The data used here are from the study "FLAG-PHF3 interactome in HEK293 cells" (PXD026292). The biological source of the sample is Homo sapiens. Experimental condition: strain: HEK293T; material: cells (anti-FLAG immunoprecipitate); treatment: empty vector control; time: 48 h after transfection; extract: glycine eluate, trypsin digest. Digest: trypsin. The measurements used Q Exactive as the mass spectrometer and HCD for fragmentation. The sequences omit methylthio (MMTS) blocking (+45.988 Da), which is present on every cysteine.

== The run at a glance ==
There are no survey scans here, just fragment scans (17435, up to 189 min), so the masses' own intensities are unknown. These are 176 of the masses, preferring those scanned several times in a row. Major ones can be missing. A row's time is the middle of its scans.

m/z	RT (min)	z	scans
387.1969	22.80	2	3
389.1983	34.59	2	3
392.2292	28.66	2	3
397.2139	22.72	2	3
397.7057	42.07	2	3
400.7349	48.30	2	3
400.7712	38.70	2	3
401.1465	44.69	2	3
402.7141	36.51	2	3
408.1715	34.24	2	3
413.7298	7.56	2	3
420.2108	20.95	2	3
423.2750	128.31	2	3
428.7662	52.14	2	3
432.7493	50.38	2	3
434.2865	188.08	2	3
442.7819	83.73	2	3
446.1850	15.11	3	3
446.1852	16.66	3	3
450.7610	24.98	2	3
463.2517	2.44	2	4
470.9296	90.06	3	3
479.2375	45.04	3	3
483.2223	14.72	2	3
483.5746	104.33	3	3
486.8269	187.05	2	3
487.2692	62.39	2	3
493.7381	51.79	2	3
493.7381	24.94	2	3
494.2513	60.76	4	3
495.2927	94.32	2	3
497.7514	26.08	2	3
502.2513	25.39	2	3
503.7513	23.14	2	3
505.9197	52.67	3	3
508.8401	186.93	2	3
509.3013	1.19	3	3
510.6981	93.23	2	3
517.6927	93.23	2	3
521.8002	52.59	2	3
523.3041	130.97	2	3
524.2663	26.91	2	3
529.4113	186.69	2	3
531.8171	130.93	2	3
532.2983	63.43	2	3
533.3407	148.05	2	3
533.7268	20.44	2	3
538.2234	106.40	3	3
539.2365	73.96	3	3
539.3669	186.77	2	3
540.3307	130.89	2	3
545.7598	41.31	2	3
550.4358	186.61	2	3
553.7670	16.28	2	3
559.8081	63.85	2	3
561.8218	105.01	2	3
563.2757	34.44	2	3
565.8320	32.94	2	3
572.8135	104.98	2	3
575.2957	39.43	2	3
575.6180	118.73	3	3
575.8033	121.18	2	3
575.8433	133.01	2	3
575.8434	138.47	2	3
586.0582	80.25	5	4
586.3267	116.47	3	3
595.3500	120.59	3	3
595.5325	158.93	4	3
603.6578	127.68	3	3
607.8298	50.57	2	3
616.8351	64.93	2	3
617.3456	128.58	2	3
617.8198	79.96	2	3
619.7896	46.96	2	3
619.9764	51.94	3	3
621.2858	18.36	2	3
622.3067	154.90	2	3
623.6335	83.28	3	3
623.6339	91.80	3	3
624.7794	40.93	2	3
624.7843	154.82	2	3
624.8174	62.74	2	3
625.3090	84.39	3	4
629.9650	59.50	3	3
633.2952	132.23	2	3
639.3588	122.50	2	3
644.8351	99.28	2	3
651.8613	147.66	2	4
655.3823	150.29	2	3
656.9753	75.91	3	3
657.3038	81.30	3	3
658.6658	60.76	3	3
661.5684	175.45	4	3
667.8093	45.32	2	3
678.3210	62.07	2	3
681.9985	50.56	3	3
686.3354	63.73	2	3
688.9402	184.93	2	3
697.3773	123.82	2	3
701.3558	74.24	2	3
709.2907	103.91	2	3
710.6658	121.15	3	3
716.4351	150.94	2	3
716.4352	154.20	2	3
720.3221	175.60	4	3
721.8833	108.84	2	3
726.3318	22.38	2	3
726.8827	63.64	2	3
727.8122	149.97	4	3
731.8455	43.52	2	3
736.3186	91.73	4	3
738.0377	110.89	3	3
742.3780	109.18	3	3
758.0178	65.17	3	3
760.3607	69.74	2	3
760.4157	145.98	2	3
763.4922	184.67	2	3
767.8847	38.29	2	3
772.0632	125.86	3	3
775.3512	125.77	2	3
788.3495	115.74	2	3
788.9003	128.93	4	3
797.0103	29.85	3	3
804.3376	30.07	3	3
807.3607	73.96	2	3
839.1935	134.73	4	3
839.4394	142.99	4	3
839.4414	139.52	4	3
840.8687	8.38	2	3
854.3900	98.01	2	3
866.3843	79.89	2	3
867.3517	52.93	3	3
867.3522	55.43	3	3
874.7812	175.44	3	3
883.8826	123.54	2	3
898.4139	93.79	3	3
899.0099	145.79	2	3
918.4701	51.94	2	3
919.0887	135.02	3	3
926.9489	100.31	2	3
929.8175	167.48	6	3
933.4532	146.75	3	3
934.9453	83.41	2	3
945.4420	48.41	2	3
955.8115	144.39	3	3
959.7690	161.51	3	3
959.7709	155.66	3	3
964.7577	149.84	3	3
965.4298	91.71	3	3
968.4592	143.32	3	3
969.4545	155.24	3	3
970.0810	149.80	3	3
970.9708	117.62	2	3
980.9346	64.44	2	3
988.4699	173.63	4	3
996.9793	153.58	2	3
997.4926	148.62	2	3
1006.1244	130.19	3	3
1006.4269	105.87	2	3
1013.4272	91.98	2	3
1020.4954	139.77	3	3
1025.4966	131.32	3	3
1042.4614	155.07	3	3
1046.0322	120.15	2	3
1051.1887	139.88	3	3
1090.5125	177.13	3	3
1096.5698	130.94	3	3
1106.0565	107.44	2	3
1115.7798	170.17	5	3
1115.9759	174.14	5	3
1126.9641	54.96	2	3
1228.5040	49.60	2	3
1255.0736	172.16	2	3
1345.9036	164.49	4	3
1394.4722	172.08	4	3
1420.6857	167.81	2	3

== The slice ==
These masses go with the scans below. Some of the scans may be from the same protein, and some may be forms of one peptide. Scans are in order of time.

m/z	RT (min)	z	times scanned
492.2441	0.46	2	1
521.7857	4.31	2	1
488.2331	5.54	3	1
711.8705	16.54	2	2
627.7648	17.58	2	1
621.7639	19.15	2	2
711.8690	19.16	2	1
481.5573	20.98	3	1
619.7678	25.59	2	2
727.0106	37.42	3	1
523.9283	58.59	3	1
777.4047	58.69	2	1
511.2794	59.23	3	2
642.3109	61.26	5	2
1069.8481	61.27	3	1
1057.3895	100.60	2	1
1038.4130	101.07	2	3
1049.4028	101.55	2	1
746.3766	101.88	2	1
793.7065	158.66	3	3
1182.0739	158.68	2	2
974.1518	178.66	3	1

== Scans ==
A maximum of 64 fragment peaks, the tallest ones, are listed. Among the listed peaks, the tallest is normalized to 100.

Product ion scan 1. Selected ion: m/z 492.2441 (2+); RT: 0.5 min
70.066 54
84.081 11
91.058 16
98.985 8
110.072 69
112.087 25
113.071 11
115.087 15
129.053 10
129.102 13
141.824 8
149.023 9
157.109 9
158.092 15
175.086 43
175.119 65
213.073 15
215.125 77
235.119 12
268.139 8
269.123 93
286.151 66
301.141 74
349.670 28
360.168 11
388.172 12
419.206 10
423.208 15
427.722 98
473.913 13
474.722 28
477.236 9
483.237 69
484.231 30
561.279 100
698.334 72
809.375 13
Assignment: ERHPSW(ox)R - 0.70
Fragment assignments:
70.066 54 (Imm-P)
84.081 11 (none)
91.058 16 (none)
98.985 8 (none)
110.072 69 (Imm-H)
112.087 25 (Imm-R-NH3)
113.071 11 (none)
115.087 15 (none)
129.053 10 (none)
129.102 13 (none)
141.824 8 (none)
149.023 9 (none)
157.109 9 (y1-H2O)
158.092 15 (y1-NH3)
175.086 43 (none)
175.119 65 (y1)
213.073 15 (none)
215.125 77 (none)
235.119 12 (internal HP)
268.139 8 (b2-H2O)
269.123 93 (b2-NH3)
286.151 66 (b2)
301.141 74 (none)
349.670 28 (y5^2)
360.168 11 (y2-NH3)
388.172 12 (none)
419.206 10 (y6-NH3^2)
423.208 15 (b3)
427.722 98 (y6^2)
473.913 13 (none)
474.722 28 (none)
477.236 9 (none)
483.237 69 (parent-H2O^2)
484.231 30 (none)
561.279 100 (y4)
698.334 72 (y5)
809.375 13 (b6)

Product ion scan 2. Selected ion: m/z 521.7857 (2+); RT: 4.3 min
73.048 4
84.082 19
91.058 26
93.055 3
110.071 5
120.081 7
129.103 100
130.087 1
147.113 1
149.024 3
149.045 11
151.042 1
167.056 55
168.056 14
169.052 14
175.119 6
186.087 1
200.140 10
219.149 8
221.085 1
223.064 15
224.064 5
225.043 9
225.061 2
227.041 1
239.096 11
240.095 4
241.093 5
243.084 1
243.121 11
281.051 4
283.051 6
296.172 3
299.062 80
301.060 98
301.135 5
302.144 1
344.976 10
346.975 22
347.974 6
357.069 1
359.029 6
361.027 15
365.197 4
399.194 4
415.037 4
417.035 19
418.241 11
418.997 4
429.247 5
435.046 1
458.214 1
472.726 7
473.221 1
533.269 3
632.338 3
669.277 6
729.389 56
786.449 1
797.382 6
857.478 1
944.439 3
Assignment: GGAKPVDTAAR - 0.90
Fragment assignments:
73.048 4 (none)
84.082 19 (Imm-K-NH3)
91.058 26 (none)
93.055 3 (none)
110.071 5 (none)
120.081 7 (none)
129.103 100 (none)
130.087 1 (none)
147.113 1 (none)
149.024 3 (none)
149.045 11 (none)
151.042 1 (none)
167.056 55 (none)
168.056 14 (none)
169.052 14 (none)
175.119 6 (y1)
186.087 1 (b3)
200.140 10 (none)
219.149 8 (none)
221.085 1 (none)
223.064 15 (none)
224.064 5 (none)
225.043 9 (none)
225.061 2 (none)
227.041 1 (none)
239.096 11 (none)
240.095 4 (none)
241.093 5 (none)
243.084 1 (none)
243.121 11 (none)
281.051 4 (none)
283.051 6 (none)
296.172 3 (b4-H2O)
299.062 80 (none)
301.060 98 (none)
301.135 5 (none)
302.144 1 (none)
344.976 10 (none)
346.975 22 (none)
347.974 6 (none)
357.069 1 (none)
359.029 6 (none)
361.027 15 (none)
365.197 4 (y7^2)
399.194 4 (none)
415.037 4 (none)
417.035 19 (none)
418.241 11 (y4)
418.997 4 (none)
429.247 5 (y8^2)
435.046 1 (none)
458.214 1 (none)
472.726 7 (none)
473.221 1 (none)
533.269 3 (y5)
632.338 3 (y6)
669.277 6 (none)
729.389 56 (y7)
786.449 1 (none)
797.382 6 (none)
857.478 1 (y8)
944.439 3 (none)

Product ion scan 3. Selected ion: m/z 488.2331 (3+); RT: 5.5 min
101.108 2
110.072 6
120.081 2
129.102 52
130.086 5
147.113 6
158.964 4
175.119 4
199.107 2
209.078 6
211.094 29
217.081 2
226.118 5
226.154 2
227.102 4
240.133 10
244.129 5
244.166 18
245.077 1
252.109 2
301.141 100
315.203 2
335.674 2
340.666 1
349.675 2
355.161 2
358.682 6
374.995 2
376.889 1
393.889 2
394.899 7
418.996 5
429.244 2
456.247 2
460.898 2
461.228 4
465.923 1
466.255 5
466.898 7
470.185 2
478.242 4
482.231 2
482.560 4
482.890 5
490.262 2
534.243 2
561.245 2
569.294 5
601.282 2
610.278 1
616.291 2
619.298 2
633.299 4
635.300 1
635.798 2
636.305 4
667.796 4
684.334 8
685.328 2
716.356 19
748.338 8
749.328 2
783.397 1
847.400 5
Assignment: KDEN(deam)KVDGM(ox)NAPK - 0.98
Fragment assignments:
101.108 2 (a1)
110.072 6 (none)
120.081 2 (none)
129.102 52 (y1-H2O)
130.086 5 (y1-NH3)
147.113 6 (y1)
158.964 4 (none)
175.119 4 (none)
199.107 2 (none)
209.078 6 (none)
211.094 29 (none)
217.081 2 (none)
226.118 5 (b2-H2O)
226.154 2 (y2-H2O)
227.102 4 (b2-NH3)
240.133 10 (none)
244.129 5 (b2)
244.166 18 (y2)
245.077 1 (none)
252.109 2 (none)
301.141 100 (none)
315.203 2 (y3)
335.674 2 (none)
340.666 1 (none)
349.675 2 (b6-NH3^2)
355.161 2 (b3-H2O)
358.682 6 (none)
374.995 2 (none)
376.889 1 (none)
393.889 2 (none)
394.899 7 (none)
418.996 5 (none)
429.244 2 (y4)
456.247 2 (none)
460.898 2 (none)
461.228 4 (none)
465.923 1 (none)
466.255 5 (none)
466.898 7 (parent-CH4SO^3)
470.185 2 (b4-H2O)
478.242 4 (none)
482.231 2 (parent-H2O^3)
482.560 4 (parent-NH3^3)
482.890 5 (parent-NH3^3+i)
490.262 2 (none)
534.243 2 (none)
561.245 2 (none)
569.294 5 (none)
601.282 2 (y11-H2O^2)
610.278 1 (none)
616.291 2 (b5)
619.298 2 (none)
633.299 4 (y6)
635.300 1 (none)
635.798 2 (y12-CH4SO^2)
636.305 4 (none)
667.796 4 (y12^2)
684.334 8 (y7-CH4SO)
685.328 2 (none)
716.356 19 (none)
748.338 8 (y7)
749.328 2 (none)
783.397 1 (y8-CH4SO)
847.400 5 (y8)

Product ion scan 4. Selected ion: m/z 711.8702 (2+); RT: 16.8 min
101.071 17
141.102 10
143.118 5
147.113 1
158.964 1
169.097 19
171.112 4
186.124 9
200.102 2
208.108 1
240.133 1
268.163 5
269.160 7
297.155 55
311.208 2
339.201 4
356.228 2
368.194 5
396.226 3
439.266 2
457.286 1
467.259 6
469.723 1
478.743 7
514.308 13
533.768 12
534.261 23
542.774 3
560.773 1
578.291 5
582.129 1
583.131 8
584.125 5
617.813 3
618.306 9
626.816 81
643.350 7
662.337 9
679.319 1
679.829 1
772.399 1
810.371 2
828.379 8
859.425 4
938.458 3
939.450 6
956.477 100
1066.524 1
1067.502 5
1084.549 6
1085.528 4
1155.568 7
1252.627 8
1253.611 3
Assignment: VAPAQPSEEGPGRK - 0.99
Fragment assignments:
101.071 17 (Imm-Q)
141.102 10 (internal AP-CO)
143.118 5 (a2)
147.113 1 (y1)
158.964 1 (none)
169.097 19 (internal AP)
171.112 4 (b2)
186.124 9 (none)
200.102 2 (internal AQ)
208.108 1 (none)
240.133 1 (internal APA)
268.163 5 (b3)
269.160 7 (none)
297.155 55 (internal PAQ)
311.208 2 (a4)
339.201 4 (b4)
356.228 2 (none)
368.194 5 (internal APAQ)
396.226 3 (none)
439.266 2 (a5)
457.286 1 (y4)
467.259 6 (b5)
469.723 1 (none)
478.743 7 (y9^2)
514.308 13 (y5)
533.768 12 (y10-H2O^2)
534.261 23 (y10-NH3^2)
542.774 3 (y10^2)
560.773 1 (none)
578.291 5 (y11^2)
582.129 1 (none)
583.131 8 (none)
584.125 5 (none)
617.813 3 (y12-H2O^2)
618.306 9 (y12-NH3^2)
626.816 81 (y12^2)
643.350 7 (y6)
662.337 9 (y13^2)
679.319 1 (none)
679.829 1 (none)
772.399 1 (y7)
810.371 2 (none)
828.379 8 (none)
859.425 4 (y8)
938.458 3 (y9-H2O)
939.450 6 (y9-NH3)
956.477 100 (y9)
1066.524 1 (y10-H2O)
1067.502 5 (y10-NH3)
1084.549 6 (none)
1085.528 4 (none)
1155.568 7 (y11)
1252.627 8 (y12)
1253.611 3 (none)

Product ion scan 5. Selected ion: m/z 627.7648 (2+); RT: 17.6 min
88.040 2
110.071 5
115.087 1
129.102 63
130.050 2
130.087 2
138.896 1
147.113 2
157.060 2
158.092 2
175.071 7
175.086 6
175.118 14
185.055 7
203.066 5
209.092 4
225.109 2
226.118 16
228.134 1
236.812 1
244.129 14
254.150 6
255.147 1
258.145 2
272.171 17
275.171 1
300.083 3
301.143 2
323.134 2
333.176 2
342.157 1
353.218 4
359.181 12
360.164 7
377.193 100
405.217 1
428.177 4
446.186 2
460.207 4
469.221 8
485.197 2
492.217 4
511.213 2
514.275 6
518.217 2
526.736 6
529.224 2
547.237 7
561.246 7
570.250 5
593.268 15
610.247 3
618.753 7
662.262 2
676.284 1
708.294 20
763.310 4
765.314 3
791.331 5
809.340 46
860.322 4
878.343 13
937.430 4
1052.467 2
Assignment: DSDKTDTDW(ox)R - 0.90
Fragment assignments:
88.040 2 (a1)
110.071 5 (none)
115.087 1 (none)
129.102 63 (none)
130.050 2 (none)
130.087 2 (none)
138.896 1 (none)
147.113 2 (none)
157.060 2 (none)
158.092 2 (y1-NH3)
175.071 7 (a2)
175.086 6 (none)
175.118 14 (y1)
185.055 7 (b2-H2O)
203.066 5 (b2)
209.092 4 (none)
225.109 2 (none)
226.118 16 (none)
228.134 1 (none)
236.812 1 (none)
244.129 14 (internal DK)
254.150 6 (none)
255.147 1 (none)
258.145 2 (none)
272.171 17 (none)
275.171 1 (none)
300.083 3 (b3-H2O)
301.143 2 (none)
323.134 2 (none)
333.176 2 (none)
342.157 1 (none)
353.218 4 (none)
359.181 12 (y2-H2O)
360.164 7 (y2-NH3)
377.193 100 (y2)
405.217 1 (none)
428.177 4 (b4-H2O)
446.186 2 (b4)
460.207 4 (none)
469.221 8 (y7^2)
485.197 2 (none)
492.217 4 (y3)
511.213 2 (none)
514.275 6 (none)
518.217 2 (y8-NH3^2)
526.736 6 (y8^2)
529.224 2 (b5-H2O)
547.237 7 (b5)
561.246 7 (y9-H2O^2)
570.250 5 (y9^2)
593.268 15 (y4)
610.247 3 (none)
618.753 7 (parent-H2O^2)
662.262 2 (b6)
676.284 1 (none)
708.294 20 (y5)
763.310 4 (b7)
765.314 3 (none)
791.331 5 (y6-H2O)
809.340 46 (y6)
860.322 4 (b8-H2O)
878.343 13 (b8)
937.430 4 (y7)
1052.467 2 (y8)

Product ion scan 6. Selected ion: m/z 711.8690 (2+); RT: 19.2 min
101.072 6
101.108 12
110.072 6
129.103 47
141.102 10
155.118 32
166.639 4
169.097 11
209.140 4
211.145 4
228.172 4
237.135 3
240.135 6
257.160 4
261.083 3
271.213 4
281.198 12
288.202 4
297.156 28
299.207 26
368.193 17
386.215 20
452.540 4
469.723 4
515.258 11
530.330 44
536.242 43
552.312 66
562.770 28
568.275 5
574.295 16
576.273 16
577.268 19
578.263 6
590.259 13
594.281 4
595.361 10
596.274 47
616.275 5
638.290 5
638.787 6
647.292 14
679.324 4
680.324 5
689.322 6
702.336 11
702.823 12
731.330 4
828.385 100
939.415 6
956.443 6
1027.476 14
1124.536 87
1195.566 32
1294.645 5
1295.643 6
Assignment: KVAPAQPSEEGPGR - 0.99
Fragment assignments:
101.072 6 (Imm-Q)
101.108 12 (a1)
110.072 6 (none)
129.103 47 (none)
141.102 10 (internal AP-CO)
155.118 32 (none)
166.639 4 (none)
169.097 11 (internal AP)
209.140 4 (none)
211.145 4 (b2-NH3)
228.172 4 (b2)
237.135 3 (none)
240.135 6 (internal APA)
257.160 4 (none)
261.083 3 (none)
271.213 4 (a3)
281.198 12 (b3-H2O)
288.202 4 (none)
297.156 28 (internal PAQ)
299.207 26 (b3)
368.193 17 (internal APAQ)
386.215 20 (y4)
452.540 4 (none)
469.723 4 (y9-H2O^2)
515.258 11 (y5)
530.330 44 (none)
536.242 43 (none)
552.312 66 (none)
562.770 28 (y11^2)
568.275 5 (none)
574.295 16 (none)
576.273 16 (none)
577.268 19 (none)
578.263 6 (none)
590.259 13 (none)
594.281 4 (none)
595.361 10 (b6)
596.274 47 (none)
616.275 5 (none)
638.290 5 (none)
638.787 6 (none)
647.292 14 (none)
679.324 4 (none)
680.324 5 (none)
689.322 6 (none)
702.336 11 (none)
702.823 12 (none)
731.330 4 (y7)
828.385 100 (y8)
939.415 6 (y9-NH3)
956.443 6 (y9)
1027.476 14 (y10)
1124.536 87 (y11)
1195.566 32 (y12)
1294.645 5 (y13)
1295.643 6 (y13+i)

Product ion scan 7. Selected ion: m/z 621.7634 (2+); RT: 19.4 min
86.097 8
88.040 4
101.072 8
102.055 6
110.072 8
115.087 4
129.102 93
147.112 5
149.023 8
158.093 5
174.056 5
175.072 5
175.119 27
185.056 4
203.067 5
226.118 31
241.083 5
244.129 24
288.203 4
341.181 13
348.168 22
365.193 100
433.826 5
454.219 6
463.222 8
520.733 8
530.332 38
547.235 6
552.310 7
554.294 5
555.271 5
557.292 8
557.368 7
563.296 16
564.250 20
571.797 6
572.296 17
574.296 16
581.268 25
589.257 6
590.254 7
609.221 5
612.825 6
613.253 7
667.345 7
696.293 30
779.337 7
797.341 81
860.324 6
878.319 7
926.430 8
Relative to scan 5, this peptide measures about 12.00 Da lighter. The peaks in common include that scan's b2, b5 and y1. Moved by the same mass, divided by the ion's charge: scan 5's y2 to 365.193, y4 to 581.268, y5 to 696.293, y6 to 797.341, y7^2 to 463.222.
Assignment: DSDKTDTDW(kyn)R - 0.90
Fragment assignments:
86.097 8 (none)
88.040 4 (a1)
101.072 8 (none)
102.055 6 (none)
110.072 8 (none)
115.087 4 (none)
129.102 93 (none)
147.112 5 (none)
149.023 8 (none)
158.093 5 (y1-NH3)
174.056 5 (none)
175.072 5 (a2)
175.119 27 (y1)
185.056 4 (b2-H2O)
203.067 5 (b2)
226.118 31 (none)
241.083 5 (none)
244.129 24 (internal DK)
288.203 4 (none)
341.181 13 (none)
348.168 22 (y2-NH3)
365.193 100 (y2)
433.826 5 (none)
454.219 6 (y7-H2O^2)
463.222 8 (y7^2)
520.733 8 (y8^2)
530.332 38 (none)
547.235 6 (b5)
552.310 7 (none)
554.294 5 (none)
555.271 5 (none)
557.292 8 (none)
557.368 7 (none)
563.296 16 (none)
564.250 20 (y9^2)
571.797 6 (none)
572.296 17 (none)
574.296 16 (none)
581.268 25 (y4)
589.257 6 (none)
590.254 7 (none)
609.221 5 (none)
612.825 6 (none)
613.253 7 (parent-NH3^2)
667.345 7 (none)
696.293 30 (y5)
779.337 7 (y6-H2O)
797.341 81 (y6)
860.324 6 (b8-H2O)
878.319 7 (none)
926.430 8 (none)

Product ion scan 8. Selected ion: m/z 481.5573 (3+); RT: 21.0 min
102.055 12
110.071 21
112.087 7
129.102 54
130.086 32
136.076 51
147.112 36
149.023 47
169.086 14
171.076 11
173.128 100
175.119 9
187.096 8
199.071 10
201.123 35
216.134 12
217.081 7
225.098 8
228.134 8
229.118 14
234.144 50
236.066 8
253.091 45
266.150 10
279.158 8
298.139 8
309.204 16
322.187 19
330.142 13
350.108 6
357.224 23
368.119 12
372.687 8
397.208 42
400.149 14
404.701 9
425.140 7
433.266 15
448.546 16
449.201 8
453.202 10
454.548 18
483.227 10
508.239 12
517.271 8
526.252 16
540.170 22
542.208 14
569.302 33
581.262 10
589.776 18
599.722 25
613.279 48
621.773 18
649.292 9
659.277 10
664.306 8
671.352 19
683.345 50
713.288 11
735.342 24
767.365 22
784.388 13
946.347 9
Assignment: SIRPDNM(ox)SEYSK - 0.99
Fragment assignments:
102.055 12 (Imm-E)
110.071 21 (none)
112.087 7 (Imm-R-NH3)
129.102 54 (y1-H2O)
130.086 32 (y1-NH3)
136.076 51 (Imm-Y)
147.112 36 (y1)
149.023 47 (none)
169.086 14 (none)
171.076 11 (none)
173.128 100 (a2)
175.119 9 (none)
187.096 8 (none)
199.071 10 (internal SE-H2O)
201.123 35 (b2)
216.134 12 (y2-H2O)
217.081 7 (internal SE)
225.098 8 (none)
228.134 8 (none)
229.118 14 (none)
234.144 50 (y2)
236.066 8 (none)
253.091 45 (none)
266.150 10 (none)
279.158 8 (none)
298.139 8 (y5-H2O^2)
309.204 16 (none)
322.187 19 (none)
330.142 13 (none)
350.108 6 (none)
357.224 23 (b3)
368.119 12 (none)
372.687 8 (none)
397.208 42 (y3)
400.149 14 (none)
404.701 9 (none)
425.140 7 (none)
433.266 15 (none)
448.546 16 (none)
449.201 8 (none)
453.202 10 (none)
454.548 18 (none)
483.227 10 (internal RPDN)
508.239 12 (y4-H2O)
517.271 8 (none)
526.252 16 (y4)
540.170 22 (none)
542.208 14 (none)
569.302 33 (b5)
581.262 10 (none)
589.776 18 (y10-CH4SO^2)
599.722 25 (none)
613.279 48 (y5)
621.773 18 (y10^2)
649.292 9 (none)
659.277 10 (none)
664.306 8 (none)
671.352 19 (none)
683.345 50 (b6)
713.288 11 (none)
735.342 24 (none)
767.365 22 (none)
784.388 13 (none)
946.347 9 (none)

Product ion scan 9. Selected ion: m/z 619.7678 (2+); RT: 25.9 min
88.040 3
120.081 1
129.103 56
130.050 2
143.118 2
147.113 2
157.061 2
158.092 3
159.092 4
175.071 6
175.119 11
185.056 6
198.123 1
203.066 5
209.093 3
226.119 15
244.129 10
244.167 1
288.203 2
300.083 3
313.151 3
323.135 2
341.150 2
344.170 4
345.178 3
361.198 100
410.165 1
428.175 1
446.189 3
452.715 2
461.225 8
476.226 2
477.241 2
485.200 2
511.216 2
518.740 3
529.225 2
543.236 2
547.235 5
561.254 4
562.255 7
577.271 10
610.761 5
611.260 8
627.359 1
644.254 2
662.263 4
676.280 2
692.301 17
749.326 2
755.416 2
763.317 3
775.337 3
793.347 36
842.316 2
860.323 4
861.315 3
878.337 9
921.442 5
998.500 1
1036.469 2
Against scan 7, the neutral mass is about 3.99 Da lighter. Recurring here: scan 7's b2, b5 and y1. Moved by the same mass, divided by the ion's charge: scan 7's y2 to 361.198, y4 to 577.271, y5 to 692.301, y6 to 793.347, y7^2 to 461.225.
Assignment: DSDKTDTDWR - 0.99
Fragment assignments:
88.040 3 (a1)
120.081 1 (none)
129.103 56 (none)
130.050 2 (none)
143.118 2 (none)
147.113 2 (none)
157.061 2 (none)
158.092 3 (y1-NH3)
159.092 4 (Imm-W)
175.071 6 (a2)
175.119 11 (y1)
185.056 6 (b2-H2O)
198.123 1 (none)
203.066 5 (b2)
209.093 3 (none)
226.119 15 (none)
244.129 10 (internal DK)
244.167 1 (none)
288.203 2 (none)
300.083 3 (b3-H2O)
313.151 3 (none)
323.135 2 (none)
341.150 2 (none)
344.170 4 (y2-NH3)
345.178 3 (internal DKT)
361.198 100 (y2)
410.165 1 (none)
428.175 1 (b4-H2O)
446.189 3 (b4)
452.715 2 (y7-NH3^2)
461.225 8 (y7^2)
476.226 2 (y3)
477.241 2 (none)
485.200 2 (none)
511.216 2 (none)
518.740 3 (y8^2)
529.225 2 (b5-H2O)
543.236 2 (none)
547.235 5 (b5)
561.254 4 (none)
562.255 7 (y9^2)
577.271 10 (y4)
610.761 5 (parent-H2O^2)
611.260 8 (parent-NH3^2)
627.359 1 (none)
644.254 2 (b6-H2O)
662.263 4 (b6)
676.280 2 (none)
692.301 17 (y5)
749.326 2 (none)
755.416 2 (none)
763.317 3 (b7)
775.337 3 (y6-H2O)
793.347 36 (y6)
842.316 2 (none)
860.323 4 (b8-H2O)
861.315 3 (b8-NH3)
878.337 9 (b8)
921.442 5 (y7)
998.500 1 (none)
1036.469 2 (y8)

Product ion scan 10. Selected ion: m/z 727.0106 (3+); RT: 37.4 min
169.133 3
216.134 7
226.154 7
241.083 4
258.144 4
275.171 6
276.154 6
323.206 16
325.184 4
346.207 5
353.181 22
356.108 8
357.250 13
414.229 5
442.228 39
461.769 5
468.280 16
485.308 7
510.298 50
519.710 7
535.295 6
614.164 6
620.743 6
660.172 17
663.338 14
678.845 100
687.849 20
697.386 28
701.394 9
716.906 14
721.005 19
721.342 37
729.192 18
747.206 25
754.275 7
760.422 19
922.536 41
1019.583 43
Assignment: EEDCHSPTSKPPKPDQPLK - 0.90
Fragment assignments:
169.133 3 (none)
216.134 7 (internal SK)
226.154 7 (internal KP)
241.083 4 (b2-H2O)
258.144 4 (none)
275.171 6 (none)
276.154 6 (none)
323.206 16 (internal KPP)
325.184 4 (none)
346.207 5 (none)
353.181 22 (none)
356.108 8 (b3-H2O)
357.250 13 (y3)
414.229 5 (none)
442.228 39 (none)
461.769 5 (y8^2)
468.280 16 (y4-NH3)
485.308 7 (y4)
510.298 50 (y9^2)
519.710 7 (none)
535.295 6 (none)
614.164 6 (none)
620.743 6 (b11-NH3^2)
660.172 17 (b5)
663.338 14 (none)
678.845 100 (none)
687.849 20 (none)
697.386 28 (y6)
701.394 9 (none)
716.906 14 (y13^2)
721.005 19 (parent-H2O^3)
721.342 37 (parent-NH3^3)
729.192 18 (b6-H2O)
747.206 25 (b6)
754.275 7 (none)
760.422 19 (y14^2)
922.536 41 (y8)
1019.583 43 (y9)

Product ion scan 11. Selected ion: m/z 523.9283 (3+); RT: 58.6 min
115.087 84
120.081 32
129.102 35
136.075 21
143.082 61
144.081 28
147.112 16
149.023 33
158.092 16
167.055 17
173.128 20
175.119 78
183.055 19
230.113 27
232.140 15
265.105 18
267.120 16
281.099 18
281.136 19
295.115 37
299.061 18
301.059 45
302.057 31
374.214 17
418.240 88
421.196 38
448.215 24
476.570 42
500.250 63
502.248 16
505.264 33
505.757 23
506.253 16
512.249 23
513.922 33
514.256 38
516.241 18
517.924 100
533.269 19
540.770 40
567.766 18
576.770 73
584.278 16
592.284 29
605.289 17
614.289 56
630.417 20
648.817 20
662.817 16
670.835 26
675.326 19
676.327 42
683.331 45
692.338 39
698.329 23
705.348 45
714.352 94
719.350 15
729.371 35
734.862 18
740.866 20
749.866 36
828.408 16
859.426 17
Assignment: unassigned

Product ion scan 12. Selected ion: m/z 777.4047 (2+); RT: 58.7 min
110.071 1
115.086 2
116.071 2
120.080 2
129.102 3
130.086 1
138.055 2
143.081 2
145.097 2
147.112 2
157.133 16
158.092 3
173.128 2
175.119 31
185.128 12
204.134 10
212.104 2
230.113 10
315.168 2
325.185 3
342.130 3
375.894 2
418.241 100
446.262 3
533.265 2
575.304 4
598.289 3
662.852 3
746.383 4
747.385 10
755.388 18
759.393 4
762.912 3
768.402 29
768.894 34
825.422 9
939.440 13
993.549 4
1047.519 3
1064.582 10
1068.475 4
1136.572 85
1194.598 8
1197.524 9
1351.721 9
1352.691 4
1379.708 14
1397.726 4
Assignment: no peptide assigned

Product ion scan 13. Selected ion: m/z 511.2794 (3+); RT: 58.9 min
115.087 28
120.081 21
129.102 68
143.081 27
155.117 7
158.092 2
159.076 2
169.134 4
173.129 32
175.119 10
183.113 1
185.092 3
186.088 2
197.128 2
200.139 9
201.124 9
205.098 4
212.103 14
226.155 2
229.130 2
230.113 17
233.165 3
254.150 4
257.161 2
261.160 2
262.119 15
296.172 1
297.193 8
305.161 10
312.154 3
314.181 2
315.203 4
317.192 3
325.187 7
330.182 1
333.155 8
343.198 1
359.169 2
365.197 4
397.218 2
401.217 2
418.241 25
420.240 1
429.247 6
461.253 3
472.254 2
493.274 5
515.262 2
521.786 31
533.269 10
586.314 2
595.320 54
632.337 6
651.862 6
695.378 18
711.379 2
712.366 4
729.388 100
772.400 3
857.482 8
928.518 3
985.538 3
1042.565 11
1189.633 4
Against scan 2, the neutral mass is about 489.26 Da heavier. Recurring here: scan 2's y1, y4, y5, y6, y7, y7^2, y8 and y8^2.
Assignment: AASIFGGAKPVDTAAR - 0.99
Fragment assignments:
115.087 28 (a2)
120.081 21 (Imm-F)
129.102 68 (none)
143.081 27 (b2)
155.117 7 (none)
158.092 2 (y1-NH3)
159.076 2 (internal AS)
169.134 4 (internal PV-CO)
173.129 32 (internal SI-CO)
175.119 10 (y1)
183.113 1 (internal SI-H2O)
185.092 3 (none)
186.088 2 (internal GGA)
197.128 2 (internal PV)
200.139 9 (internal AK)
201.124 9 (internal SI)
205.098 4 (internal FG)
212.103 14 (b3-H2O)
226.155 2 (internal KP)
229.130 2 (y2-NH3)
230.113 17 (b3)
233.165 3 (internal IF-CO)
254.150 4 (none)
257.161 2 (internal GAK)
261.160 2 (internal IF)
262.119 15 (internal FGG)
296.172 1 (none)
297.193 8 (internal AKP)
305.161 10 (none)
312.154 3 (internal PVD)
314.181 2 (internal GGAK)
315.203 4 (a4)
317.192 3 (y3)
325.187 7 (b4-H2O)
330.182 1 (none)
333.155 8 (internal FGGA)
343.198 1 (b4)
359.169 2 (none)
365.197 4 (y7^2)
397.218 2 (none)
401.217 2 (y4-NH3)
418.241 25 (y4)
420.240 1 (y8-H2O^2)
429.247 6 (y8^2)
461.253 3 (none)
472.254 2 (b5-H2O)
493.274 5 (y10^2)
515.262 2 (y5-H2O)
521.786 31 (y11^2)
533.269 10 (y5)
586.314 2 (y12-H2O^2)
595.320 54 (y12^2)
632.337 6 (y6)
651.862 6 (y13^2)
695.378 18 (y14^2)
711.379 2 (y7-H2O)
712.366 4 (y7-NH3)
729.388 100 (y7)
772.400 3 (none)
857.482 8 (y8)
928.518 3 (y9)
985.538 3 (y10)
1042.565 11 (y11)
1189.633 4 (y12)

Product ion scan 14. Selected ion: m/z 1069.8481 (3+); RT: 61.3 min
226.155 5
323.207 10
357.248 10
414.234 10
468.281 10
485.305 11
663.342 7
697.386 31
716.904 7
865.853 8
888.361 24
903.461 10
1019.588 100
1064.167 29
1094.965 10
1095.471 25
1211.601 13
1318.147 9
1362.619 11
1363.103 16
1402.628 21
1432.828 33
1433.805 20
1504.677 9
Relative to scan 10, this peptide measures about 1028.51 Da heavier. Recurring here: that scan's y3, y4, y6, y9 and y13^2.
Assignment: SLENETLNKEEDCHSPTSKPPKPDQPLK - 0.90
Fragment assignments:
226.155 5 (internal KP)
323.207 10 (internal KPP)
357.248 10 (y3)
414.234 10 (internal PTSK)
468.281 10 (y4-NH3)
485.305 11 (y4)
663.342 7 (internal PPKPDQ)
697.386 31 (y6)
716.904 7 (y13^2)
865.853 8 (none)
888.361 24 (b15^2)
903.461 10 (y16^2)
1019.588 100 (y9)
1064.167 29 (parent-NH3^3)
1094.965 10 (b19^2)
1095.471 25 (none)
1211.601 13 (none)
1318.147 9 (y23^2)
1362.619 11 (none)
1363.103 16 (none)
1402.628 21 (b12)
1432.828 33 (y13)
1433.805 20 (none)
1504.677 9 (none)

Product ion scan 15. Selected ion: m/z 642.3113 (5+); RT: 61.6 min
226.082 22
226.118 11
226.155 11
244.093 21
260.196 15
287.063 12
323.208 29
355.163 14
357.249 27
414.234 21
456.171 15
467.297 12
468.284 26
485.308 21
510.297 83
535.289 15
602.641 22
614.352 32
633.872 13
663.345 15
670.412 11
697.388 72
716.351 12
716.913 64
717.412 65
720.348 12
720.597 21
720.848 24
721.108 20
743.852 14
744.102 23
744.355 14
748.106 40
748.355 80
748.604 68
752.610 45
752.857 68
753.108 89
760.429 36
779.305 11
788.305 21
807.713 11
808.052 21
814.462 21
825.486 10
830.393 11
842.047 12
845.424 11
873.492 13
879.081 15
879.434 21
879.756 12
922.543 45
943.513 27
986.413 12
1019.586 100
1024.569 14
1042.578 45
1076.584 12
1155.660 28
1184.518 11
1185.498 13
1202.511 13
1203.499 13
Same neutral mass as scan 14, in a different charge state and at about the same time. The peaks in common include scan 14's y3, y4, y6, y9 and y13^2.
Assignment: SLENETLNKEEDCHSPTSKPPKPDQPLK - 0.90
Fragment assignments:
226.082 22 (none)
226.118 11 (none)
226.155 11 (none)
244.093 21 (none)
260.196 15 (y2)
287.063 12 (none)
323.208 29 (internal KPP)
355.163 14 (none)
357.249 27 (y3)
414.234 21 (internal PTSK)
456.171 15 (none)
467.297 12 (y4-H2O)
468.284 26 (y4-NH3)
485.308 21 (y4)
510.297 83 (y9^2)
535.289 15 (internal PPKPD)
602.641 22 (y16^3)
614.352 32 (none)
633.872 13 (none)
663.345 15 (internal PPKPDQ)
670.412 11 (none)
697.388 72 (y6)
716.351 12 (none)
716.913 64 (y13^2)
717.412 65 (y13^2+i)
720.348 12 (none)
720.597 21 (none)
720.848 24 (none)
721.108 20 (none)
743.852 14 (none)
744.102 23 (none)
744.355 14 (none)
748.106 40 (none)
748.355 80 (none)
748.604 68 (none)
752.610 45 (none)
752.857 68 (none)
753.108 89 (none)
760.429 36 (y14^2)
779.305 11 (none)
788.305 21 (none)
807.713 11 (y21^3)
808.052 21 (y21^3+i)
814.462 21 (none)
825.486 10 (y7)
830.393 11 (none)
842.047 12 (none)
845.424 11 (y22^3)
873.492 13 (none)
879.081 15 (none)
879.434 21 (none)
879.756 12 (none)
922.543 45 (y8)
943.513 27 (none)
986.413 12 (none)
1019.586 100 (y9)
1024.569 14 (none)
1042.578 45 (none)
1076.584 12 (none)
1155.660 28 (none)
1184.518 11 (none)
1185.498 13 (none)
1202.511 13 (none)
1203.499 13 (none)

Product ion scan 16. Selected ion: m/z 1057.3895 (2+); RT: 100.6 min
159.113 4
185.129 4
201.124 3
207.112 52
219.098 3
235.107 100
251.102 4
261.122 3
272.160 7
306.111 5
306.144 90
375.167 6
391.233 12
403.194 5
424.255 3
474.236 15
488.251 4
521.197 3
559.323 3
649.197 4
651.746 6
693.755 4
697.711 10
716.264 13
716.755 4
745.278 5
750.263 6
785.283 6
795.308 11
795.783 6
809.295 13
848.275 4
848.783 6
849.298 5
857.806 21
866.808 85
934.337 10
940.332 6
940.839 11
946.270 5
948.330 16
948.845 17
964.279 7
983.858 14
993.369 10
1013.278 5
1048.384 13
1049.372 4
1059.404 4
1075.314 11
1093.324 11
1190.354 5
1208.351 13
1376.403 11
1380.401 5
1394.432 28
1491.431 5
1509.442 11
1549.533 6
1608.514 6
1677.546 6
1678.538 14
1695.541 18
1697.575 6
Assignment: YAALSVDGEDENEGEDYAE, carrying a potassium ion in place of a proton (+37.956 Da) at an undetermined site - 0.90
Fragment assignments:
159.113 4 (none)
185.129 4 (internal AL)
201.124 3 (internal LS)
207.112 52 (a2)
219.098 3 (y2)
235.107 100 (b2)
251.102 4 (none)
261.122 3 (none)
272.160 7 (internal ALS)
306.111 5 (none)
306.144 90 (b3)
375.167 6 (none)
391.233 12 (none)
403.194 5 (none)
424.255 3 (none)
474.236 15 (none)
488.251 4 (b5-H2O)
521.197 3 (none)
559.323 3 (none)
649.197 4 (none)
651.746 6 (none)
693.755 4 (none)
697.711 10 (none)
716.264 13 (none)
716.755 4 (none)
745.278 5 (none)
750.263 6 (none)
785.283 6 (none)
795.308 11 (none)
795.783 6 (none)
809.295 13 (none)
848.275 4 (none)
848.783 6 (none)
849.298 5 (none)
857.806 21 (none)
866.808 85 (none)
934.337 10 (none)
940.332 6 (none)
940.839 11 (none)
946.270 5 (y8-H2O)
948.330 16 (none)
948.845 17 (none)
964.279 7 (y8)
983.858 14 (none)
993.369 10 (none)
1013.278 5 (none)
1048.384 13 (parent-H2O^2)
1049.372 4 (none)
1059.404 4 (none)
1075.314 11 (y9-H2O)
1093.324 11 (y9)
1190.354 5 (y10-H2O)
1208.351 13 (y10)
1376.403 11 (y12-H2O)
1380.401 5 (none)
1394.432 28 (y12)
1491.431 5 (y13-H2O)
1509.442 11 (y13)
1549.533 6 (none)
1608.514 6 (y14)
1677.546 6 (y15-H2O)
1678.538 14 (y15-NH3)
1695.541 18 (y15)
1697.575 6 (none)

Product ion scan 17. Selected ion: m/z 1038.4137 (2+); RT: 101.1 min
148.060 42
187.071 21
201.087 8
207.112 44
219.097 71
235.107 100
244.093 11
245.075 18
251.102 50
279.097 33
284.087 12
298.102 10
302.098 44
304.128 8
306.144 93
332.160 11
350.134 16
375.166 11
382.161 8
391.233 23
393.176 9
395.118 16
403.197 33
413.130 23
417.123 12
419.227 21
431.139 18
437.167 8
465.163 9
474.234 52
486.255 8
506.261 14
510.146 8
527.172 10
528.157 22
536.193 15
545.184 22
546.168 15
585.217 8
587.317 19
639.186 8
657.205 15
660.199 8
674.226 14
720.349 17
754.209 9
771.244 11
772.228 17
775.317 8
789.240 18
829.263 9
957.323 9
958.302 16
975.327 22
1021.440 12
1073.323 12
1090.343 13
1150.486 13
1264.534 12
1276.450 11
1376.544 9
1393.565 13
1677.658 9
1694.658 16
Compared with scan 16, the neutral mass is about 37.95 Da lighter. Recurring here: that scan's b2, b3 and y2.
Assignment: YAALSVDGEDENEGEDYAE - 0.99
Fragment assignments:
148.060 42 (y1)
187.071 21 (internal GE)
201.087 8 (y2-H2O)
207.112 44 (a2)
219.097 71 (y2)
235.107 100 (b2)
244.093 11 (internal EN)
245.075 18 (internal ED)
251.102 50 (internal DY-CO)
279.097 33 (internal DY)
284.087 12 (internal DGE-H2O)
298.102 10 (none)
302.098 44 (internal DGE)
304.128 8 (none)
306.144 93 (b3)
332.160 11 (none)
350.134 16 (internal DYA)
375.166 11 (none)
382.161 8 (y3)
391.233 23 (a4)
393.176 9 (none)
395.118 16 (none)
403.197 33 (none)
413.130 23 (none)
417.123 12 (internal DGED)
419.227 21 (b4)
431.139 18 (internal GEDE)
437.167 8 (none)
465.163 9 (internal GEDY)
474.234 52 (none)
486.255 8 (none)
506.261 14 (b5)
510.146 8 (none)
527.172 10 (none)
528.157 22 (none)
536.193 15 (none)
545.184 22 (none)
546.168 15 (none)
585.217 8 (none)
587.317 19 (b6-H2O)
639.186 8 (none)
657.205 15 (none)
660.199 8 (none)
674.226 14 (none)
720.349 17 (b7)
754.209 9 (none)
771.244 11 (none)
772.228 17 (none)
775.317 8 (none)
789.240 18 (none)
829.263 9 (none)
957.323 9 (none)
958.302 16 (none)
975.327 22 (none)
1021.440 12 (b10)
1073.323 12 (none)
1090.343 13 (none)
1150.486 13 (b11)
1264.534 12 (b12)
1276.450 11 (none)
1376.544 9 (b13-NH3)
1393.565 13 (b13)
1677.658 9 (none)
1694.658 16 (b16)

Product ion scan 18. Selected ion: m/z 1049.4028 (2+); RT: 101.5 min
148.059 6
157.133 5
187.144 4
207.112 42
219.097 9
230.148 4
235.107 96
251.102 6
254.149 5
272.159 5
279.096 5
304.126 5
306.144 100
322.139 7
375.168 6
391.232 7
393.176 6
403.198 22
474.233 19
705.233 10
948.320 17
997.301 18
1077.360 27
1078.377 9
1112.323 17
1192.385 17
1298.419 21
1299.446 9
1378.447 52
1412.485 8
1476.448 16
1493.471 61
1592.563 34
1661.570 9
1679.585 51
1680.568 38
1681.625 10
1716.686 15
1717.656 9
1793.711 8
Relative to scan 17, the neutral mass is about 21.98 Da heavier. Recurring here: scan 17's b2, b3, y1 and y2.
Assignment: YAALSVDGEDENEGEDYAE and a sodium ion in place of a proton (+21.982 Da), position not fixed by the fragments - 0.90
Fragment assignments:
148.059 6 (y1)
157.133 5 (none)
187.144 4 (none)
207.112 42 (a2)
219.097 9 (y2)
230.148 4 (none)
235.107 96 (b2)
251.102 6 (internal DY-CO)
254.149 5 (internal ALS-H2O)
272.159 5 (internal ALS)
279.096 5 (internal DY)
304.126 5 (none)
306.144 100 (b3)
322.139 7 (none)
375.168 6 (none)
391.232 7 (none)
393.176 6 (none)
403.198 22 (none)
474.233 19 (none)
705.233 10 (y6)
948.320 17 (y8)
997.301 18 (none)
1077.360 27 (y9)
1078.377 9 (none)
1112.323 17 (none)
1192.385 17 (y10)
1298.419 21 (none)
1299.446 9 (none)
1378.447 52 (y12)
1412.485 8 (none)
1476.448 16 (y13-NH3)
1493.471 61 (y13)
1592.563 34 (y14)
1661.570 9 (y15-H2O)
1679.585 51 (y15)
1680.568 38 (none)
1681.625 10 (none)
1716.686 15 (none)
1717.656 9 (none)
1793.711 8 (none)

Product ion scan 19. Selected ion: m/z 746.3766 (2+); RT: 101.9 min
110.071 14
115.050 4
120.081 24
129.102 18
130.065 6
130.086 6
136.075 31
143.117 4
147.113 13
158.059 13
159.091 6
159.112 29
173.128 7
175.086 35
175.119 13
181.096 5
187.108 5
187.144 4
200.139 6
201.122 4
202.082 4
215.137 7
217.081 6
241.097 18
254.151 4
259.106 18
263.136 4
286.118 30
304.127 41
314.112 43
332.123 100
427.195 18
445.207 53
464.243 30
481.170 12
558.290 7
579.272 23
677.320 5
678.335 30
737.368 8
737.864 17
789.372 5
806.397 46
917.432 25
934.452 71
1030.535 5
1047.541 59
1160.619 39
Assignment: W(ox)ELLQQVDTSTR - 0.70
Fragment assignments:
110.071 14 (none)
115.050 4 (none)
120.081 24 (none)
129.102 18 (none)
130.065 6 (none)
130.086 6 (none)
136.075 31 (none)
143.117 4 (none)
147.113 13 (none)
158.059 13 (none)
159.091 6 (Imm-W)
159.112 29 (none)
173.128 7 (none)
175.086 35 (a1)
175.119 13 (y1)
181.096 5 (none)
187.108 5 (none)
187.144 4 (none)
200.139 6 (none)
201.122 4 (none)
202.082 4 (none)
215.137 7 (none)
217.081 6 (internal DT)
241.097 18 (none)
254.151 4 (none)
259.106 18 (none)
263.136 4 (none)
286.118 30 (none)
304.127 41 (a2)
314.112 43 (b2-H2O)
332.123 100 (b2)
427.195 18 (b3-H2O)
445.207 53 (b3)
464.243 30 (y4)
481.170 12 (none)
558.290 7 (b4)
579.272 23 (y5)
677.320 5 (none)
678.335 30 (y6)
737.368 8 (parent-H2O^2)
737.864 17 (parent-NH3^2)
789.372 5 (y7-NH3)
806.397 46 (y7)
917.432 25 (y8-NH3)
934.452 71 (y8)
1030.535 5 (none)
1047.541 59 (y9)
1160.619 39 (y10)

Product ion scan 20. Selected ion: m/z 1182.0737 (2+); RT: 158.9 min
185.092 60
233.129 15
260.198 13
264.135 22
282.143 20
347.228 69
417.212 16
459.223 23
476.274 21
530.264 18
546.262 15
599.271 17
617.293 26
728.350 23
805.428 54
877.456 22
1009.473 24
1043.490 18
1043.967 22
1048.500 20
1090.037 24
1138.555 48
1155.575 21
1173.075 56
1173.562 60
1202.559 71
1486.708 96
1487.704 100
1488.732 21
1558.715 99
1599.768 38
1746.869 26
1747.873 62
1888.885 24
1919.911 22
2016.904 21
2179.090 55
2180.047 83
Assignment: SPPYTAFLGNLPYDVTEESIK plus a sodium ion in place of a proton (+21.982 Da), site not determined - 0.90
Fragment assignments:
185.092 60 (b2)
233.129 15 (none)
260.198 13 (y2)
264.135 22 (b3-H2O)
282.143 20 (b3)
347.228 69 (y3)
417.212 16 (none)
459.223 23 (internal PPYT)
476.274 21 (y4)
530.264 18 (internal PPYTA)
546.262 15 (b5)
599.271 17 (b6-H2O)
617.293 26 (b6)
728.350 23 (none)
805.428 54 (y7)
877.456 22 (b8)
1009.473 24 (none)
1043.490 18 (none)
1043.967 22 (none)
1048.500 20 (b10)
1090.037 24 (y19^2)
1138.555 48 (y20^2)
1155.575 21 (none)
1173.075 56 (parent-H2O^2)
1173.562 60 (parent-NH3^2)
1202.559 71 (y10)
1486.708 96 (y13)
1487.704 100 (y13+i)
1488.732 21 (none)
1558.715 99 (b14)
1599.768 38 (y14)
1746.869 26 (y15)
1747.873 62 (none)
1888.885 24 (none)
1919.911 22 (none)
2016.904 21 (b18)
2179.090 55 (y19)
2180.047 83 (none)

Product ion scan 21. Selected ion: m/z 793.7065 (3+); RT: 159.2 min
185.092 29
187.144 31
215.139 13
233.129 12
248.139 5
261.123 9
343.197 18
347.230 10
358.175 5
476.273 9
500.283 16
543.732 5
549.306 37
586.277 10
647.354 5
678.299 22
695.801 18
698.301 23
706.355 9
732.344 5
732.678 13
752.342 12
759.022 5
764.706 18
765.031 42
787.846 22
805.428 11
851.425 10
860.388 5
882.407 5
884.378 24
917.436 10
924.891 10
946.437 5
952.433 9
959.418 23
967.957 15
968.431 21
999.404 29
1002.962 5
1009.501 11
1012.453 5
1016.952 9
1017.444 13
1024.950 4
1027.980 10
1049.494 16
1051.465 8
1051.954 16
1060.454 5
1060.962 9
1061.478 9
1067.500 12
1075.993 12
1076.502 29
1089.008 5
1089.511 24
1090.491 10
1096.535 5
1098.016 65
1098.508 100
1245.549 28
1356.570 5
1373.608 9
Assignment: SPPYTAFLGNLPYDVTEESIK plus a calcium ion in place of two protons (+37.947 Da), site not determined - 0.40
Fragment assignments:
185.092 29 (b2)
187.144 31 (none)
215.139 13 (none)
233.129 12 (none)
248.139 5 (none)
261.123 9 (none)
343.197 18 (none)
347.230 10 (y3)
358.175 5 (internal PPY)
476.273 9 (y4)
500.283 16 (none)
543.732 5 (none)
549.306 37 (none)
586.277 10 (none)
647.354 5 (none)
678.299 22 (none)
695.801 18 (none)
698.301 23 (none)
706.355 9 (y6)
732.344 5 (y19^3)
732.678 13 (y19^3+i)
752.342 12 (none)
759.022 5 (none)
764.706 18 (none)
765.031 42 (none)
787.846 22 (none)
805.428 11 (y7)
851.425 10 (none)
860.388 5 (none)
882.407 5 (none)
884.378 24 (none)
917.436 10 (y16^2)
924.891 10 (none)
946.437 5 (none)
952.433 9 (none)
959.418 23 (none)
967.957 15 (y17^2)
968.431 21 (none)
999.404 29 (none)
1002.962 5 (none)
1009.501 11 (none)
1012.453 5 (none)
1016.952 9 (none)
1017.444 13 (none)
1024.950 4 (none)
1027.980 10 (none)
1049.494 16 (y18^2)
1051.465 8 (none)
1051.954 16 (none)
1060.454 5 (none)
1060.962 9 (none)
1061.478 9 (none)
1067.500 12 (none)
1075.993 12 (none)
1076.502 29 (none)
1089.008 5 (y19-H2O^2)
1089.511 24 (y19-NH3^2)
1090.491 10 (none)
1096.535 5 (none)
1098.016 65 (y19^2)
1098.508 100 (y19^2+i)
1245.549 28 (none)
1356.570 5 (none)
1373.608 9 (none)

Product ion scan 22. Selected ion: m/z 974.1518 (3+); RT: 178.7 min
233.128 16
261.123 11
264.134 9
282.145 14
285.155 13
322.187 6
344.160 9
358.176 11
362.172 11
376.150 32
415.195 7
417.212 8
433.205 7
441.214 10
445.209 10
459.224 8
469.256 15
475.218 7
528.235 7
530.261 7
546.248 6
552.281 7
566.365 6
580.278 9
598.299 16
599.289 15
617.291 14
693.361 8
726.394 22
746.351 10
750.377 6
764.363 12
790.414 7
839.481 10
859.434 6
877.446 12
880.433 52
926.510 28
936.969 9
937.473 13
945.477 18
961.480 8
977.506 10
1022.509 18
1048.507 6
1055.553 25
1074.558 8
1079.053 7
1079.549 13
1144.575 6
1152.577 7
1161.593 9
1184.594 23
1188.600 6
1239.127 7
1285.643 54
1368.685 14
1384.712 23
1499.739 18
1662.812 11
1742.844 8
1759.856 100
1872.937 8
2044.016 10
Relative to scan 20, this peptide measures about 557.30 Da heavier. Recurring here: scan 20's b3, b6, b8 and b10. Shifted by that mass, divided by the ion's charge: scan 20's y10 to 1759.856 (y14 here), y13 to 2044.016 (y17 here), y19^2 to 1368.685 (y23^2 here).
Assignment: SPPYTAFLGNLPYDVTEESIKEFFR - 0.99
Fragment assignments:
233.128 16 (internal PY-CO)
261.123 11 (internal PY)
264.134 9 (b3-H2O)
282.145 14 (b3)
285.155 13 (internal LGN)
322.187 6 (y2)
344.160 9 (internal PYT-H2O)
358.176 11 (internal PPY)
362.172 11 (internal PYT)
376.150 32 (internal PYD)
415.195 7 (none)
417.212 8 (a4)
433.205 7 (none)
441.214 10 (none)
445.209 10 (b4)
459.224 8 (internal PPYT)
469.256 15 (y3)
475.218 7 (internal PYDV)
528.235 7 (none)
530.261 7 (internal PPYTA)
546.248 6 (none)
552.281 7 (internal KEFF)
566.365 6 (none)
580.278 9 (internal PYTAF)
598.299 16 (y4)
599.289 15 (b6-H2O)
617.291 14 (b6)
693.361 8 (internal PYTAFL)
726.394 22 (y5)
746.351 10 (b7-H2O)
750.377 6 (y12^2)
764.363 12 (b7)
790.414 7 (none)
839.481 10 (y6)
859.434 6 (b8-H2O)
877.446 12 (b8)
880.433 52 (y14^2)
926.510 28 (y7)
936.969 9 (y15^2)
937.473 13 (y15^2+i)
945.477 18 (none)
961.480 8 (none)
977.506 10 (none)
1022.509 18 (y17^2)
1048.507 6 (b10)
1055.553 25 (y8)
1074.558 8 (none)
1079.053 7 (y18^2)
1079.549 13 (y18^2+i)
1144.575 6 (b11-NH3)
1152.577 7 (y19^2)
1161.593 9 (b11)
1184.594 23 (y9)
1188.600 6 (none)
1239.127 7 (none)
1285.643 54 (y10)
1368.685 14 (y23^2)
1384.712 23 (y11)
1499.739 18 (y12)
1662.812 11 (y13)
1742.844 8 (y14-NH3)
1759.856 100 (y14)
1872.937 8 (y15)
2044.016 10 (y17)

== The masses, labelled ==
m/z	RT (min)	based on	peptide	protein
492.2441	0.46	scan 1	ERHPSW(ox)R (uncertain)	EIF4B, if the peptide is right
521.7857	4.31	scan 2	GGAKPVDTAAR	EIF4B
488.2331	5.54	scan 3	KDEN(deam)KVDGM(ox)NAPK	EIF4B
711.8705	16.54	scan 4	VAPAQPSEEGPGRK	EIF4B
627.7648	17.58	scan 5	DSDKTDTDW(ox)R	EIF4B
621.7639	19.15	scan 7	DSDKTDTDW(kyn)R	EIF4B
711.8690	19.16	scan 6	KVAPAQPSEEGPGR	EIF4B
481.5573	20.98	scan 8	SIRPDNM(ox)SEYSK	HDAC1 (or a close relative)
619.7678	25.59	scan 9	DSDKTDTDWR	EIF4B
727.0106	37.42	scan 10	EEDCHSPTSKPPKPDQPLK	EIF4B
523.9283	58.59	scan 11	not assigned	-
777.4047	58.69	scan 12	not assigned	-
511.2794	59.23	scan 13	AASIFGGAKPVDTAAR	EIF4B
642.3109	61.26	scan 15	SLENETLNKEEDCHSPTSKPPKPDQPLK	EIF4B
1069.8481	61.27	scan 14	SLENETLNKEEDCHSPTSKPPKPDQPLK	EIF4B
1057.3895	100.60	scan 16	YAALSVDGEDENEGEDYAE plus a potassium ion in place of a proton (+37.956 Da), site not determined	EIF4B
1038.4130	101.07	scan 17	YAALSVDGEDENEGEDYAE	EIF4B
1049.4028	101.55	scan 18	YAALSVDGEDENEGEDYAE and a sodium ion in place of a proton (+21.982 Da), position not fixed by the fragments	EIF4B
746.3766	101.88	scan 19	W(ox)ELLQQVDTSTR (uncertain)	KRT1 (or a close relative), a contaminant, if the peptide is right
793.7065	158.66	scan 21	SPPYTAFLGNLPYDVTEESIK with a calcium ion in place of two protons (+37.947 Da); the site is not settled (only a guess)	EIF4B, if the peptide is right
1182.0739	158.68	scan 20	SPPYTAFLGNLPYDVTEESIK with a sodium ion in place of a proton (+21.982 Da); the site is not settled	EIF4B
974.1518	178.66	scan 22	SPPYTAFLGNLPYDVTEESIKEFFR	EIF4B

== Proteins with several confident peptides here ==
- Scans 2, 3, 4, 5, 6, 7, 9, 10, 13, 14, 15, 16, 17, 18, 20 and 22: 11 peptides of Eukaryotic translation initiation factor 4B (EIF4B, P23588). These scans cover residues 93-117, 191-200, 357-372, 445-472, 511-537 and 593-611 of its 611 residues. Scans 1 and 21 may belong here too.